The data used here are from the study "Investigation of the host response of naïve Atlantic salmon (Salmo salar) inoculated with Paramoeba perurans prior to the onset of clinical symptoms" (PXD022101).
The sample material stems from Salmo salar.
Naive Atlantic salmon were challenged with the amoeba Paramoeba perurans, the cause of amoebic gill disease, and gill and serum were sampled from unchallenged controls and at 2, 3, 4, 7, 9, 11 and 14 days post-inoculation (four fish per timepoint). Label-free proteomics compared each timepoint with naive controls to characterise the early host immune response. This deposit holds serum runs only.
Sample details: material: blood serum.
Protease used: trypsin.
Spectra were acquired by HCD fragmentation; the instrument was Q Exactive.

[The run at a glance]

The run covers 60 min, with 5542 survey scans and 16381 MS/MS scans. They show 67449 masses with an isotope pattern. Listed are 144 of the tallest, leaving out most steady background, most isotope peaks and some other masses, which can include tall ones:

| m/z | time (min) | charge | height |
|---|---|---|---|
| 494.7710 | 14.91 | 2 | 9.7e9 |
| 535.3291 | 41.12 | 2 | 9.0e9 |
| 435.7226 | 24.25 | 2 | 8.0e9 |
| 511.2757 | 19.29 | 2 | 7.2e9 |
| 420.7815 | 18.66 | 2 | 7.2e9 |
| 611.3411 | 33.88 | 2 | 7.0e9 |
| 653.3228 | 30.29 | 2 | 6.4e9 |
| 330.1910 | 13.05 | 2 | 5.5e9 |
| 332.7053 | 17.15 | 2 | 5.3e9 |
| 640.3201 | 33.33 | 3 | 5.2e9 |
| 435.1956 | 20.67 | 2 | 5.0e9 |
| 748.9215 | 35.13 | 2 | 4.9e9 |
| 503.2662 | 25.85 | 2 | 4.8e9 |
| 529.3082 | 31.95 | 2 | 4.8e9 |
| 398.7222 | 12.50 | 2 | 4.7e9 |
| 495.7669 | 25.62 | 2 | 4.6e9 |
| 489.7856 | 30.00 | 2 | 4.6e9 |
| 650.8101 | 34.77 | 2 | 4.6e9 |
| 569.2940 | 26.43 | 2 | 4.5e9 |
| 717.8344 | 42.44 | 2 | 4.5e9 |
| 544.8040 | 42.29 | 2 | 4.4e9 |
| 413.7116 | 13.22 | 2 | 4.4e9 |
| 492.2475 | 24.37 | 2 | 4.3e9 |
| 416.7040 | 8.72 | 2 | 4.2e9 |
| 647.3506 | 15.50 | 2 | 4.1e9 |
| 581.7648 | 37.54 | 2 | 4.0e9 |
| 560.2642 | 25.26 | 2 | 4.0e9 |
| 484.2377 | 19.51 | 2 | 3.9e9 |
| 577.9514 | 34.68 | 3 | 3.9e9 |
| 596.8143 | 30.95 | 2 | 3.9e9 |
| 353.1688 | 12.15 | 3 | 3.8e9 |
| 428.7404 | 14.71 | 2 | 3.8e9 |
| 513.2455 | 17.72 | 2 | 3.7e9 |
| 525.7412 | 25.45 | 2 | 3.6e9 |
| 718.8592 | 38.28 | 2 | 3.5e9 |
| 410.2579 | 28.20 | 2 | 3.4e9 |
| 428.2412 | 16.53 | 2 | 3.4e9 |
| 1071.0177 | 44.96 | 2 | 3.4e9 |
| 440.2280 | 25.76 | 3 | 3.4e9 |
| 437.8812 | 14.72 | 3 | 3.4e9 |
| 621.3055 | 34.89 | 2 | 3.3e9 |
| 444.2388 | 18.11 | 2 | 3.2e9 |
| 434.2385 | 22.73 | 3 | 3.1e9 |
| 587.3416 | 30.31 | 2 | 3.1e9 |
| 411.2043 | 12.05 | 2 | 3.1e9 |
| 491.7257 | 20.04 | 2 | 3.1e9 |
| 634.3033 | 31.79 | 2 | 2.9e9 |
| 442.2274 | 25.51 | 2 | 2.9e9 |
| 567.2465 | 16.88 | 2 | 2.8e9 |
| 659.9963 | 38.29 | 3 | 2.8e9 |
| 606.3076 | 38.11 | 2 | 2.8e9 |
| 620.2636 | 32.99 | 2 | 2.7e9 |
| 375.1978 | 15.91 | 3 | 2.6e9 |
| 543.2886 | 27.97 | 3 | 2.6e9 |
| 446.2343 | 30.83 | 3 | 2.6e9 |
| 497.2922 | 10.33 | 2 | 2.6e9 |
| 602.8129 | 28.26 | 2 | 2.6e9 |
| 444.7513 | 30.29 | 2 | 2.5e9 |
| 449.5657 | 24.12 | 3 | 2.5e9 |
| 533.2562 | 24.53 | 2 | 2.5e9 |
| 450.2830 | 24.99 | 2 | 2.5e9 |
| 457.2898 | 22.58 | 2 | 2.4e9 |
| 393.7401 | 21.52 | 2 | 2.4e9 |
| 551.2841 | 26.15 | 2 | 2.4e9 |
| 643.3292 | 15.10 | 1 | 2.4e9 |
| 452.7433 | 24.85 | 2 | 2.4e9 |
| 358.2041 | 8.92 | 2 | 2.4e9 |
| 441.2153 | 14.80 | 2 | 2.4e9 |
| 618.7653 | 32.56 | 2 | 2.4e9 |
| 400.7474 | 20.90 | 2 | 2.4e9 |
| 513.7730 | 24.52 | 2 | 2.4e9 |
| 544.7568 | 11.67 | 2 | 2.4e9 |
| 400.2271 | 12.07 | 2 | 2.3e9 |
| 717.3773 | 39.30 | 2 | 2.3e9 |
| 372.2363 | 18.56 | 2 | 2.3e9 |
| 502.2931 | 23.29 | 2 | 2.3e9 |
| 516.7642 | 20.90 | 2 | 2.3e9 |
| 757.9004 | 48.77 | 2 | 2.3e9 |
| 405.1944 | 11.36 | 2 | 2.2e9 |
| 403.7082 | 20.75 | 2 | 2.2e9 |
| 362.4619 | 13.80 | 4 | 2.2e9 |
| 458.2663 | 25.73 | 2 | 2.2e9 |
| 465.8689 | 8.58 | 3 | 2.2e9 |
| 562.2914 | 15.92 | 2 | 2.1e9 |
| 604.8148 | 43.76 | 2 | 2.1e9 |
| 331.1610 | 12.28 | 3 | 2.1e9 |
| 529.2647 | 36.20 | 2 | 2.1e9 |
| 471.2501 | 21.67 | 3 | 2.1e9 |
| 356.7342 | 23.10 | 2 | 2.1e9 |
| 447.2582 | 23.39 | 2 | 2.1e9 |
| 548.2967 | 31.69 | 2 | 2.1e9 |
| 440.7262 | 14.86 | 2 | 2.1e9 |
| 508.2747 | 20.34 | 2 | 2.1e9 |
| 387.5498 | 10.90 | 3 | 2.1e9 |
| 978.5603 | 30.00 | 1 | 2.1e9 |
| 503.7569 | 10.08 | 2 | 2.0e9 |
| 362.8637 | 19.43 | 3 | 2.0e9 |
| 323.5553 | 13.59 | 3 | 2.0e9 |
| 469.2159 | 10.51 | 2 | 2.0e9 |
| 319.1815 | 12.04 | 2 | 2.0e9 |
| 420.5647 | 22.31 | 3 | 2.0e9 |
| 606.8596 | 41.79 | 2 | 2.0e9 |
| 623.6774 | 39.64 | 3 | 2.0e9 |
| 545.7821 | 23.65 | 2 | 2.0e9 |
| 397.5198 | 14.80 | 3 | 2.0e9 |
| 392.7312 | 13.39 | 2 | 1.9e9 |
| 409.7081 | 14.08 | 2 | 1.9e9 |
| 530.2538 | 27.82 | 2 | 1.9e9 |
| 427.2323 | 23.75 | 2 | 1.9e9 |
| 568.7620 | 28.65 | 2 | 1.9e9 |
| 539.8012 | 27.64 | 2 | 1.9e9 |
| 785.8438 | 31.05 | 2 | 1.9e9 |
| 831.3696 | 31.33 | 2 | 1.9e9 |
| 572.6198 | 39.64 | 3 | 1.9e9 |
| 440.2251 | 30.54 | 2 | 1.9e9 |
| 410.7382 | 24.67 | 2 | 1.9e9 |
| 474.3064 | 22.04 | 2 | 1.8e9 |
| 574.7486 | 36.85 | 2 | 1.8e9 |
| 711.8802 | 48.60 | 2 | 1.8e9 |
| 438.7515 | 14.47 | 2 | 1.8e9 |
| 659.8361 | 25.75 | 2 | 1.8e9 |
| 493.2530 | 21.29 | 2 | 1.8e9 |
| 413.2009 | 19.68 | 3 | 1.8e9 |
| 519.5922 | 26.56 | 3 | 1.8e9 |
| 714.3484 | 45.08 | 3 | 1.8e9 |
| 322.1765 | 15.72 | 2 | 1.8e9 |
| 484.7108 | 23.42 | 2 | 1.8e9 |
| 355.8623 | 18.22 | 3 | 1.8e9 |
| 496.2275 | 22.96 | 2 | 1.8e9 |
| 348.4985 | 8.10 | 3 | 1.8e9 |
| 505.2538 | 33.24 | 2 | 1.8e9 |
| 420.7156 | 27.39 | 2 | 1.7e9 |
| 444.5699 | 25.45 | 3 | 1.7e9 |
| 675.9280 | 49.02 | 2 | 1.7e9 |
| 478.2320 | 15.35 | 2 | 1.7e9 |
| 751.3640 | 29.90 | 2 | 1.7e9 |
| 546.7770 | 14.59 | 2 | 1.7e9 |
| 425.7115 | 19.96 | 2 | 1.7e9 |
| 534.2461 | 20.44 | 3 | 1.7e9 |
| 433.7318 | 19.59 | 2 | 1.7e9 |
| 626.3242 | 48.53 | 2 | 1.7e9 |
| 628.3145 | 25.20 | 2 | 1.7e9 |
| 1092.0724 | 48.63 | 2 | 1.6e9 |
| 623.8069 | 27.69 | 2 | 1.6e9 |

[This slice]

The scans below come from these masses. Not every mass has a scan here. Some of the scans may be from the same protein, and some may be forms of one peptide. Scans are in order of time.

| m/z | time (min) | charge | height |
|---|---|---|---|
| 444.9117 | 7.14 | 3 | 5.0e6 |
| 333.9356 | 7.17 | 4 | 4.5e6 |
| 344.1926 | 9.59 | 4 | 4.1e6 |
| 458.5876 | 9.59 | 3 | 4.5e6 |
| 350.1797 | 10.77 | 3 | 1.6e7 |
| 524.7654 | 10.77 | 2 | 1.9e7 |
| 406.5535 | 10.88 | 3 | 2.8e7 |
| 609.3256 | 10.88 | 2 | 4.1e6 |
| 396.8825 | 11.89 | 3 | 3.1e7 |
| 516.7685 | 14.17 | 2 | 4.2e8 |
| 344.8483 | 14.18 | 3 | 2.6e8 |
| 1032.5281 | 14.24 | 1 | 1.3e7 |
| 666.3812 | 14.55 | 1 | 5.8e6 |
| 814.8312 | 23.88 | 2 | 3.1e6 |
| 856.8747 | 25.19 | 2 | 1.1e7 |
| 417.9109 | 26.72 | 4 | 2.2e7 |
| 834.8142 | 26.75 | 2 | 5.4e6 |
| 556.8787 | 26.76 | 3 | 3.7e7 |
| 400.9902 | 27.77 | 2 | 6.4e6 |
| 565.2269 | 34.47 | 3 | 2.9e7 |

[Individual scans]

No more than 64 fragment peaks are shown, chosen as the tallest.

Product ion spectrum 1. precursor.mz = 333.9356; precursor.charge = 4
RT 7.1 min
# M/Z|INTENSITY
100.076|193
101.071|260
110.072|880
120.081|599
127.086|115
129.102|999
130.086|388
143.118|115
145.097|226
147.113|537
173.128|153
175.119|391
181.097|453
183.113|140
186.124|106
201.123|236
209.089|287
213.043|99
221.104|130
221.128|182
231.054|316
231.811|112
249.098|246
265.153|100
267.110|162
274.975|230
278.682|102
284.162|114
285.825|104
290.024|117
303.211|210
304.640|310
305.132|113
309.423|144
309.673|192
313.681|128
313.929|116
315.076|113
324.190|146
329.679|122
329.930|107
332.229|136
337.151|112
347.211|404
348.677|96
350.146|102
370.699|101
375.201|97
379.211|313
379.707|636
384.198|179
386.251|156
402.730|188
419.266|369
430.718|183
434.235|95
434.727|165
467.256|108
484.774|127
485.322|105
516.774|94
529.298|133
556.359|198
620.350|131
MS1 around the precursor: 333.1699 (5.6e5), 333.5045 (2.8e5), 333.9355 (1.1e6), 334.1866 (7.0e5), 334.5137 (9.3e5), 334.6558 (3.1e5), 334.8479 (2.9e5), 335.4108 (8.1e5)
Leading candidate: KATFQHAVM(+15.99)KR
Probability: 99%
Peak assignments: immonium Q (101.07) | immonium H (110.07) | immonium F (120.08) | y1 (175.12) | b2-NH3 (183.11) | b3-NH3 (284.16) | y2 (303.21) | prec-NH3 4+ (329.68) | prec-NH3 4+ iso1 (329.93) | y6-CH4SO 2+ (347.21) | b6-NH3 2+ (348.68) | y6-NH3 2+ (370.70) | y6 2+ (379.21) | b7-NH3 2+ (384.20) | y3-CH4SO (386.25) | y7-NH3 2+ (434.73) | y8-CH4SO 2+ (484.77) | y4-CH4SO (485.32) | y8 2+ (516.77) | y5-CH4SO (556.36) | y5 (620.35)

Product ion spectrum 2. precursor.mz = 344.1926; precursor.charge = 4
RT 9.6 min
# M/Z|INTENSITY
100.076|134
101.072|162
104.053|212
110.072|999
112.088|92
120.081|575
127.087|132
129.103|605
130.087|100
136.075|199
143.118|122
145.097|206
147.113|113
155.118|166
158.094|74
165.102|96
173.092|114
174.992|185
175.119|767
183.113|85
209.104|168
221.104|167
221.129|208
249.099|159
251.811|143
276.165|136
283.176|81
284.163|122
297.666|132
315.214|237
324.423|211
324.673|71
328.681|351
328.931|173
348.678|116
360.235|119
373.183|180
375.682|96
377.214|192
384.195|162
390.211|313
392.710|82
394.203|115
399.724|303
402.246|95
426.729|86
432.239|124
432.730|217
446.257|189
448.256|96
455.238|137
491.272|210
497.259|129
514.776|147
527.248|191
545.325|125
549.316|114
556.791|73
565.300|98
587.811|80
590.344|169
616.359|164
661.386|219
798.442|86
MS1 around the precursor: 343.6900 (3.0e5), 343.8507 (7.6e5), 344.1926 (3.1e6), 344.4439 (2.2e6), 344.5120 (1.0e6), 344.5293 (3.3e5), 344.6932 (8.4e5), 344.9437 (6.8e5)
Compared with scan 1, this peptide measures about 41.03 Da heavier. Recurring here: that scan's y1. Shifted by that mass, divided by the ion's charge: scan 1's y5 to 661.39, y6 2+ to 399.72.
Leading candidate: KATFQHAVMK(+57.02)R
Probability: 75%
Peak assignments: immonium Q (101.07) | immonium M (104.05) | immonium H (110.07) | immonium R-NH3 (112.09) | immonium F (120.08) | int AT-CO (145.10) | y1-NH3 (158.09) | int AT (173.09) | y1 (175.12) | b2-NH3 (183.11) | int HA (209.10) | y5 3+ (221.13) | b3-H2O (283.18) | b3-NH3 (284.16) | b6-NH3 2+ (348.68) | y2 (360.24) | b7-NH3 2+ (384.20) | b7 2+ (392.71) | y6 2+ (399.72) | b4 (448.26) | y7-NH3 2+ (455.24) | y3 (491.27) | y9 2+ (587.81) | y4 (590.34) | y5 (661.39) | y6 (798.44)

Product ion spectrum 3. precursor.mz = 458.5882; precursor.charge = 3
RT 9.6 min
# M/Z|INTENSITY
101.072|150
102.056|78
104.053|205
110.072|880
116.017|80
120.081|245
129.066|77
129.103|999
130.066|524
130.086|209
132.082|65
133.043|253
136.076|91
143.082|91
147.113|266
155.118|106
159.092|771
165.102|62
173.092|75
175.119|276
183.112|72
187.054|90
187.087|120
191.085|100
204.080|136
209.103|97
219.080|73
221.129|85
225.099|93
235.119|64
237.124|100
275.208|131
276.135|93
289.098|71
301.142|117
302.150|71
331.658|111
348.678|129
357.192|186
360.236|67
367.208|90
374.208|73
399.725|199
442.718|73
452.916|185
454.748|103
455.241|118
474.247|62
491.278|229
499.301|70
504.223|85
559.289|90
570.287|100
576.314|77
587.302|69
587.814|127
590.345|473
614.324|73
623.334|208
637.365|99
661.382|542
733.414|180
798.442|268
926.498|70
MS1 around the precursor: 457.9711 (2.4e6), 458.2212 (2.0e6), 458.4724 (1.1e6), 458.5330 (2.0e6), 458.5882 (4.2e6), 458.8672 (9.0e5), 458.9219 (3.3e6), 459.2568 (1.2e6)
Against scan 1, this peptide measures about 41.03 Da heavier. The peaks in common include that scan's y1. Moved by the same mass, divided by the ion's charge: that scan's y5 to 661.38, y6 2+ to 399.73.
Leading candidate: KATFQHAVMK(+57.02)R
Probability: 90%
Peak assignments: immonium Q (101.07) | immonium M (104.05) | immonium H (110.07) | immonium F (120.08) | int AT (173.09) | y1 (175.12) | b2-NH3 (183.11) | int HA (209.10) | int FQ (276.14) | b6-NH3 2+ (348.68) | b6 2+ (357.19) | y2 (360.24) | y6 2+ (399.73) | prec-NH3 3+ (452.92) | y7-NH3 2+ (455.24) | y3-NH3 (474.25) | y3 (491.28) | b5-NH3 (559.29) | b5 (576.31) | y9 2+ (587.81) | y4 (590.35) | y10-H2O 2+ (614.32) | y10 2+ (623.33) | y5 (661.38) | y6 (798.44) | y7 (926.50)

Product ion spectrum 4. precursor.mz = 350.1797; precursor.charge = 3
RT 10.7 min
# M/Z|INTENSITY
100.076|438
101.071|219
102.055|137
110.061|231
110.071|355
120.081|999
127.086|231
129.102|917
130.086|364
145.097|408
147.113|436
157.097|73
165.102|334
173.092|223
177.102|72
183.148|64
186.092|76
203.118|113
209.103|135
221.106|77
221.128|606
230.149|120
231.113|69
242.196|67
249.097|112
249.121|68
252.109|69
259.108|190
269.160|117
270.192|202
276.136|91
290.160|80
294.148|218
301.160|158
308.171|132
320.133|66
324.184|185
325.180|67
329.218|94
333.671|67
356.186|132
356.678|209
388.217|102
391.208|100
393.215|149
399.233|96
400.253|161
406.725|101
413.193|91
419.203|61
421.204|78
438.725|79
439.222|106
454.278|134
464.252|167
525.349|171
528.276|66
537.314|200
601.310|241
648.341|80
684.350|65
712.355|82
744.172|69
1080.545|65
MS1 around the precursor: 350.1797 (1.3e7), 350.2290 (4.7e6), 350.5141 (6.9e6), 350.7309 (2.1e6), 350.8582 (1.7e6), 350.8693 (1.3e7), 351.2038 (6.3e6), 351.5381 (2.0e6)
Leading candidate: ATFQHAVM(+15.99)K
Probability: 99%
Peak assignments: immonium Q (101.07) | immonium H (110.07) | immonium F (120.08) | y1-H2O (129.10) | y1-NH3 (130.09) | a2 (145.10) | y1 (147.11) | b2 (173.09) | y2-CH4SO (230.15) | y5-CH4SO 2+ (269.16) | y2-H2O (276.14) | y2 (294.15) | y5 2+ (301.16) | int HAV (308.17) | y3-CH4SO (329.22) | y6-NH3 2+ (356.68) | y3 (393.22) | y4-CH4SO (400.25) | y7-CH4SO 2+ (406.73) | int FQH (413.19) | y7 2+ (438.73) | y4 (464.25) | y5-CH4SO (537.31) | y5 (601.31)

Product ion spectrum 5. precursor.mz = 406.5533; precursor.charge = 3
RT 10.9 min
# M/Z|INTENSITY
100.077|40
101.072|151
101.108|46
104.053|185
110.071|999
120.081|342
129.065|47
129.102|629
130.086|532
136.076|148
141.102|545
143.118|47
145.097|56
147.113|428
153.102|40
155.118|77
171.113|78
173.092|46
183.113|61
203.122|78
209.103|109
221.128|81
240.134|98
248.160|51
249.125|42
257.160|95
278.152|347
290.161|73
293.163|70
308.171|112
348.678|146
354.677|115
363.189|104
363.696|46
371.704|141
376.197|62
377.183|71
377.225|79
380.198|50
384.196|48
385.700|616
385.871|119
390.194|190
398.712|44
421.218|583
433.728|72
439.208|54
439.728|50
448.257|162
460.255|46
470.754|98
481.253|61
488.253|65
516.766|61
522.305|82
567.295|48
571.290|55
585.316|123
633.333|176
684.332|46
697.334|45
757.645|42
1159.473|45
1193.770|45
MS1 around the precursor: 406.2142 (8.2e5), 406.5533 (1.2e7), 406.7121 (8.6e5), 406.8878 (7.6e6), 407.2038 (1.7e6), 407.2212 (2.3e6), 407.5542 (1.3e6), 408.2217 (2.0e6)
Leading candidate: K(+57.02)ATFQHAVMK
Probability: 75%
Runners-up: (+57.02)-KATFQHAVMK (15%)
The doubt is over which residue is modified.
Peak assignments, assuming the first: immonium Q (101.07) | immonium K (101.11) | immonium M (104.05) | immonium H (110.07) | b2-H2O 2+ (120.08) | y1-H2O (129.10) | y1-NH3 (130.09) | int AV-CO (143.12) | int AT-CO (145.10) | y1 (147.11) | int AV (171.11) | int AT (173.09) | int HA (209.10) | b2-NH3 (240.13) | b2 (257.16) | y2 (278.15) | y5 2+ (293.16) | int HAV (308.17) | y6-NH3 2+ (348.68) | b6-NH3 2+ (377.18) | y3 (377.23) | b6 2+ (385.70) | b7 2+ (421.22) | int HAVM (439.21) | y4 (448.26) | b8 2+ (470.75) | y8 2+ (481.25) | b4-NH3 (488.25) | y9 2+ (516.77) | y5 (585.32) | b5 (633.33)

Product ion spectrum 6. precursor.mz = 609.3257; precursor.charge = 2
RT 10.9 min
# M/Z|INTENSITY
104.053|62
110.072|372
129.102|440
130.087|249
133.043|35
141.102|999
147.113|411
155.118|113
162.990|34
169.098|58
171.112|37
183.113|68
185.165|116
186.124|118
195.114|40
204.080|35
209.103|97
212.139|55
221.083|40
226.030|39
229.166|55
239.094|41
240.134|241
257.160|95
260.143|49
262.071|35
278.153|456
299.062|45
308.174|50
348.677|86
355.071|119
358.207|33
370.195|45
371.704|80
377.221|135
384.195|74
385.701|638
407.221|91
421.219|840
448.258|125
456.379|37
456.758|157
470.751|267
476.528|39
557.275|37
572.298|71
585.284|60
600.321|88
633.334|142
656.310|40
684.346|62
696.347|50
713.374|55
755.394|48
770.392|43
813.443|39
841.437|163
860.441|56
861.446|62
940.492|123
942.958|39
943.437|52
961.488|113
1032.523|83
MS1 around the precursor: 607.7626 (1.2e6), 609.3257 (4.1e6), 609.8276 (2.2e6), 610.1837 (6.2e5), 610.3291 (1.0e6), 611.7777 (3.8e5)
Leading candidate: K(+57.02)ATFQHAVMK
Probability: 85%
Peak assignments: immonium M (104.05) | immonium H (110.07) | y1-H2O (129.10) | y1-NH3 (130.09) | y1 (147.11) | int AV (171.11) | int HA (209.10) | a2 (229.17) | b2-NH3 (240.13) | b2 (257.16) | y2-H2O (260.14) | y2 (278.15) | y6-NH3 2+ (348.68) | b3 (358.21) | y3 (377.22) | b6 2+ (385.70) | b7 2+ (421.22) | y4 (448.26) | b8 2+ (470.75) | prec-H2O 2+ (600.32) | b5 (633.33) | y6-NH3 (696.35) | y6 (713.37) | b6 (770.39) | b7 (841.44) | y7 (860.44) | y7 iso1 (861.45) | b8 (940.49) | y8 (961.49) | y9 (1032.52)

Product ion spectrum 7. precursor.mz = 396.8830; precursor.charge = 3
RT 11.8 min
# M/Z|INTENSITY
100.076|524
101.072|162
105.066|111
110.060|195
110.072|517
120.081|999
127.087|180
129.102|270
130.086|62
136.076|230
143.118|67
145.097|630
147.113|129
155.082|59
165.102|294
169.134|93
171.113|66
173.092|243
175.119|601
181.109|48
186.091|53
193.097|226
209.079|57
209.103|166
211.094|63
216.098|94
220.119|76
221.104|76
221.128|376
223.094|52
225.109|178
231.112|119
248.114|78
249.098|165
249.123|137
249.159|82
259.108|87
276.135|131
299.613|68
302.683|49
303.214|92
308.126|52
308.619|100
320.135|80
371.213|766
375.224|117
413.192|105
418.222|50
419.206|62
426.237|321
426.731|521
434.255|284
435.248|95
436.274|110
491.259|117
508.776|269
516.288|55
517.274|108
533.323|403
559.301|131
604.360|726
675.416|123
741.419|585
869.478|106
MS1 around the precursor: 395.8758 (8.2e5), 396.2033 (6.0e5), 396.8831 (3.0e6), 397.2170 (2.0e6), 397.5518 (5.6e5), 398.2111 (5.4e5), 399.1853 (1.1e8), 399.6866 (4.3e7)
Relative to scan 4, this peptide measures about 140.11 Da heavier. Recurring here: scan 4's b2. Moved by the same mass, divided by the ion's charge: that scan's y2 to 434.26 (y3 here), y3 to 533.32 (y4 here), y4 to 604.36 (y5 here), y5 to 741.42 (y6 here), y5 2+ to 371.21 (y6 2+ here).
Leading candidate: ATFQHAVMKR
Probability: 99%
Peak assignments: immonium Q (101.07) | immonium H (110.07) | immonium F (120.08) | int AV-CO (143.12) | a2 (145.10) | b2-H2O (155.08) | int AV (171.11) | b2 (173.09) | y1 (175.12) | int HA-CO (181.11) | int HA (209.10) | int TF-CO (221.13) | int TF-H2O (231.11) | int TF (249.12) | int FQ (276.14) | y5 2+ (302.68) | y2 (303.21) | y6 2+ (371.21) | int FQH (413.19) | y7-NH3 2+ (426.73) | y3 (434.26) | y8 2+ (508.78) | y4 (533.32) | y9 2+ (559.30) | y5 (604.36) | y6 (741.42) | y7 (869.48)

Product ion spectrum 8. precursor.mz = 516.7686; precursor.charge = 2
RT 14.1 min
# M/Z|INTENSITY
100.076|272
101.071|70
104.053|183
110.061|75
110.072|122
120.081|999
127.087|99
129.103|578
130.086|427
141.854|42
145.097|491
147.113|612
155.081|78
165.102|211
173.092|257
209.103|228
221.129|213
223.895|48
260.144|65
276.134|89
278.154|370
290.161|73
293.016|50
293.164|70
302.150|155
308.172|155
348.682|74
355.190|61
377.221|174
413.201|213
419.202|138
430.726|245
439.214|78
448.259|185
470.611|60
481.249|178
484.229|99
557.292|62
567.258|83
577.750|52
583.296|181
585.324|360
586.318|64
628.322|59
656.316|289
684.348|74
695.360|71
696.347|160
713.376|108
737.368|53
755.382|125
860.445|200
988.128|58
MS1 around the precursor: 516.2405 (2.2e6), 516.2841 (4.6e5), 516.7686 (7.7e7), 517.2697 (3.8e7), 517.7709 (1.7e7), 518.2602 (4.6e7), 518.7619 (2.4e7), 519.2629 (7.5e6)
Against scan 4, the neutral mass is about 15.99 Da lighter. Recurring here: that scan's b2 and y1. Shifted by that mass, divided by the ion's charge: that scan's y2 to 278.15, y3 to 377.22, y4 to 448.26, y5 2+ to 293.16, y7 2+ to 430.73.
Leading candidate: ATFQHAVMK
Probability: 99%
Peak assignments: immonium Q (101.07) | immonium M (104.05) | immonium H (110.07) | immonium F (120.08) | y1-H2O (129.10) | y1-NH3 (130.09) | a2 (145.10) | y1 (147.11) | b2-H2O (155.08) | b2 (173.09) | int HA (209.10) | y2-H2O (260.14) | int FQ (276.13) | y2 (278.15) | y5 2+ (293.16) | b3-H2O (302.15) | int HAV (308.17) | y6-NH3 2+ (348.68) | y3 (377.22) | y7 2+ (430.73) | int HAVM (439.21) | y4 (448.26) | y8 2+ (481.25) | int FQHA (484.23) | a6 (628.32) | b6 (656.32) | y6-NH3 (696.35) | y6 (713.38) | b7-H2O (737.37) | b7 (755.38) | y7 (860.45)

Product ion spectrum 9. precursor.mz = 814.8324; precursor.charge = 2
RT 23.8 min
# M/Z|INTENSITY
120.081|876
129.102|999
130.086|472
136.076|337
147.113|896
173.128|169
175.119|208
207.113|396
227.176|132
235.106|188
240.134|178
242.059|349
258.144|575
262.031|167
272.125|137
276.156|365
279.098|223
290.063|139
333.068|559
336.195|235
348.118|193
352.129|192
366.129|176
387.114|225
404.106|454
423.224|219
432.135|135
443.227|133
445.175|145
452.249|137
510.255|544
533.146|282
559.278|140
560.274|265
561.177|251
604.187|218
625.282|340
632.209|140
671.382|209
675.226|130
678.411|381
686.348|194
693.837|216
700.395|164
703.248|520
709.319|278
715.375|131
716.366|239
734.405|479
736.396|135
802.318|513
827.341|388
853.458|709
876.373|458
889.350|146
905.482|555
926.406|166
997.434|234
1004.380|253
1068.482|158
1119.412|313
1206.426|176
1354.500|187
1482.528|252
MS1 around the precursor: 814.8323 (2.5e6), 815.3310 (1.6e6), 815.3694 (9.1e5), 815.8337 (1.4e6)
Leading candidate: M(+15.99)C(+57.02)AAE(-18.01)AAVSDDSFEK
Probability: 75%
Peak assignments: immonium F (120.08) | y1-H2O (129.10) | y1-NH3 (130.09) | y1 (147.11) | int SF-CO (207.11) | int SF (235.11) | y2-H2O (258.14) | y2 (276.16) | b2-H2O (290.06) | y3 (423.22) | b4-H2O (432.14) | y4 (510.26) | b5 (561.18) | y5 (625.28) | b6 (632.21) | b7 (703.25) | b8 (802.32) | y7 (827.34) | b9 (889.35) | y8 (926.41) | y9 (997.43) | b10 (1004.38) | y10 (1068.48) | b11 (1119.41) | b12 (1206.43) | b14 (1482.53)

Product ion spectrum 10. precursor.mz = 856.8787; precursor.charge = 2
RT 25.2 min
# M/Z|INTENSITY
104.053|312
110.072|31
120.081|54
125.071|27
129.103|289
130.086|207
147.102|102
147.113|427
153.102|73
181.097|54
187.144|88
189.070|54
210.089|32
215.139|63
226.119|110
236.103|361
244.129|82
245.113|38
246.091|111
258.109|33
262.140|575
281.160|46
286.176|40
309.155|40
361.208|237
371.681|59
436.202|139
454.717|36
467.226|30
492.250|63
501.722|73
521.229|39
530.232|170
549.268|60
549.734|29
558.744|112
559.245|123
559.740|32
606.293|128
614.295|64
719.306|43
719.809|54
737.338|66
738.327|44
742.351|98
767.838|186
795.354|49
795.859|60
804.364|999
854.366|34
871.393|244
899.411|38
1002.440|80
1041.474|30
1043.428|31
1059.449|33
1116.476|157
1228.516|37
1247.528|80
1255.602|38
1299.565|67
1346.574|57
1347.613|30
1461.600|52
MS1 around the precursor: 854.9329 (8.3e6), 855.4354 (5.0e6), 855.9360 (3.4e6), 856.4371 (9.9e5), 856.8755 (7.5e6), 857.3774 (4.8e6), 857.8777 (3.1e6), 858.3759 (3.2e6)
Leading candidate: (+57.02)-MPQASFQEMGGMVDK
Probability: 85%
Peak assignments: immonium M (104.05) | immonium F (120.08) | y1-H2O (129.10) | y1-NH3 (130.09) | y1 (147.11) | b1 (189.07) | y2-H2O (244.13) | y2-NH3 (245.11) | int MGG (246.09) | y2 (262.14) | y3 (361.21) | y4 (492.25) | y5 (549.27) | y6 (606.29) | y7 (737.34) | y12 (1299.57)

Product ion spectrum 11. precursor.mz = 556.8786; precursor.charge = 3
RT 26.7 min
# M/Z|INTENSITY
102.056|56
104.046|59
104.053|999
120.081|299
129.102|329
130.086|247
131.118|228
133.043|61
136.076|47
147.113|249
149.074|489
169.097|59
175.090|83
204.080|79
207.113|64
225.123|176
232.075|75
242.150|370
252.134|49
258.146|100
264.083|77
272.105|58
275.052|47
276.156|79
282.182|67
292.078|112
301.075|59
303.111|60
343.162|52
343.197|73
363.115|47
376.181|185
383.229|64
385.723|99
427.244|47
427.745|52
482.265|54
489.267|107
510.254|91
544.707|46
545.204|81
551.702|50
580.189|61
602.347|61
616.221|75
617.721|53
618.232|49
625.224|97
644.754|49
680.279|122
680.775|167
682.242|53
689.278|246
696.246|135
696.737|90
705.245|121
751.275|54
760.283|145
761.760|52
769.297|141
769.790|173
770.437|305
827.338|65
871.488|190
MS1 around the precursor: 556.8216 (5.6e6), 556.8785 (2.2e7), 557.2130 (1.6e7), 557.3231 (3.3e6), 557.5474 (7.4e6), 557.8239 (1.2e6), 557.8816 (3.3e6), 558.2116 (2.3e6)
Leading candidate: MC(+57.02)AAEAAVSDDSFEK plus a calcium ion in place of two protons (+37.947 Da), site not determined
Probability: 90%
Peak assignments: immonium E (102.06) | immonium M (104.05) | immonium F (120.08) | y1-H2O (129.10) | y1-NH3 (130.09) | immonium C(cam) (133.04) | y1 (147.11) | int AAV (242.15) | y2-H2O (258.15) | a2 (264.08) | y2 (276.16) | b2 (292.08) | int C(+57.02)AA (303.11) | b3 (363.12) | y4 (510.25) | y11 2+ (618.23) | y12-H2O 2+ (644.75) | y13-H2O 2+ (680.28) | y13-NH3 2+ (680.78) | y13 2+ (689.28) | y14-H2O 2+ (760.28) | y14 2+ (769.30) | y7 (827.34)

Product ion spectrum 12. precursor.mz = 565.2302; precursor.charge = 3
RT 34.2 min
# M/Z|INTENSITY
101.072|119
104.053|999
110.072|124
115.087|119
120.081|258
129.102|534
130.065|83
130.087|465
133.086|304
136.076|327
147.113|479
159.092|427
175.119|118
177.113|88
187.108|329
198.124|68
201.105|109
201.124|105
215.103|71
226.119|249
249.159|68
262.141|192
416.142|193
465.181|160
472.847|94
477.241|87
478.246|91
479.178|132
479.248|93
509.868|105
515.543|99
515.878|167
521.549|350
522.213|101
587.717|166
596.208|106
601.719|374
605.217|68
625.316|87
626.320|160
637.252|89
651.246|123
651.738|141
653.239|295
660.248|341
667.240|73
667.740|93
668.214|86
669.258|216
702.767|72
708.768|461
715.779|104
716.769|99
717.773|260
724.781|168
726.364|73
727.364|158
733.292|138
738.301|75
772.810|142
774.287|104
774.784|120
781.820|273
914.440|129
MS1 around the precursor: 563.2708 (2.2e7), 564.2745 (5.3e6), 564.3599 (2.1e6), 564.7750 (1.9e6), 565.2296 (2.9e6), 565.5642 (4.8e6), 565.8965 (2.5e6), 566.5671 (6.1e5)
Leading candidate: MPQASFQEMGGMVDK plus a potassium ion in place of a proton (+37.956 Da), site not determined
Probability: 40%
Peak assignments: immonium Q (101.07) | immonium M (104.05) | immonium F (120.08) | y1-H2O (129.10) | y1-NH3 (130.09) | y1 (147.11) | a2 (201.11) | y2 (262.14) | y14 3+ (521.55) | y12 2+ (669.26) | y13-NH3 2+ (724.78) | y13 2+ (733.29) | y14-H2O 2+ (772.81) | y14 2+ (781.82)

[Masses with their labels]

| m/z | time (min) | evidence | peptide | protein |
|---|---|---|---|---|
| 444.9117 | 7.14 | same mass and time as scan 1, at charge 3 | KATFQHAVM(+15.99)KR | alb1 |
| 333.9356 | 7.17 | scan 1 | KATFQHAVM(+15.99)KR | alb1 |
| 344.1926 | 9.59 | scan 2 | KATFQHAVMK(+57.02)R (uncertain) | alb1, if the peptide is right |
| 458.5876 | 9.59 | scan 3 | KATFQHAVMK(+57.02)R | alb1 |
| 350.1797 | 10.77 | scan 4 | ATFQHAVM(+15.99)K | alb1 |
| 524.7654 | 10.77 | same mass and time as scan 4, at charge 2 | ATFQHAVM(+15.99)K | alb1 |
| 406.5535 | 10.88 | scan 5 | K(+57.02)ATFQHAVMK (site uncertain) | alb1 |
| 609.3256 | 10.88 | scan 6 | K(+57.02)ATFQHAVMK | alb1 |
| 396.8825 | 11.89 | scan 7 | ATFQHAVMKR | alb1 |
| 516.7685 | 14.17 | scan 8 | ATFQHAVMK | alb1 |
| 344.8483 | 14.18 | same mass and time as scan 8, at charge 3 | ATFQHAVMK | alb1 |
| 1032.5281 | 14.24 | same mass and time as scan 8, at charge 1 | ATFQHAVMK | alb1 |
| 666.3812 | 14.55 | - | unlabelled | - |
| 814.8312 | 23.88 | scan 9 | M(+15.99)C(+57.02)AAE(-18.01)AAVSDDSFEK (uncertain) | alb1, if the peptide is right |
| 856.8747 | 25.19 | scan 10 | (+57.02)-MPQASFQEMGGMVDK | alb1 |
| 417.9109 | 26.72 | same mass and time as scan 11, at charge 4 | MC(+57.02)AAEAAVSDDSFEK + a calcium ion in place of two protons (+37.947 Da) (site open) | alb1 |
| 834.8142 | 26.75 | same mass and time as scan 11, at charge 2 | MC(+57.02)AAEAAVSDDSFEK with a calcium ion in place of two protons (+37.947 Da); the site is not settled | alb1 |
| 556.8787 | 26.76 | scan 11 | MC(+57.02)AAEAAVSDDSFEK, carrying a calcium ion in place of two protons (+37.947 Da) at an undetermined site | alb1 |
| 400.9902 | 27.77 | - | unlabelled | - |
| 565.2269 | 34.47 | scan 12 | MPQASFQEMGGMVDK with a potassium ion in place of a proton (+37.956 Da); the site is not settled (only a guess) | alb1, if the peptide is right |

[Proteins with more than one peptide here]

- Scans 1, 3, 4, 5, 6, 7, 8, 10 and 11: 6 peptides of Albumin 1 (alb1, P21848). These scans cover residues 200-210, 241-255 and 413-427 of its 608 residues. Scans 2, 9 and 12 may belong here too.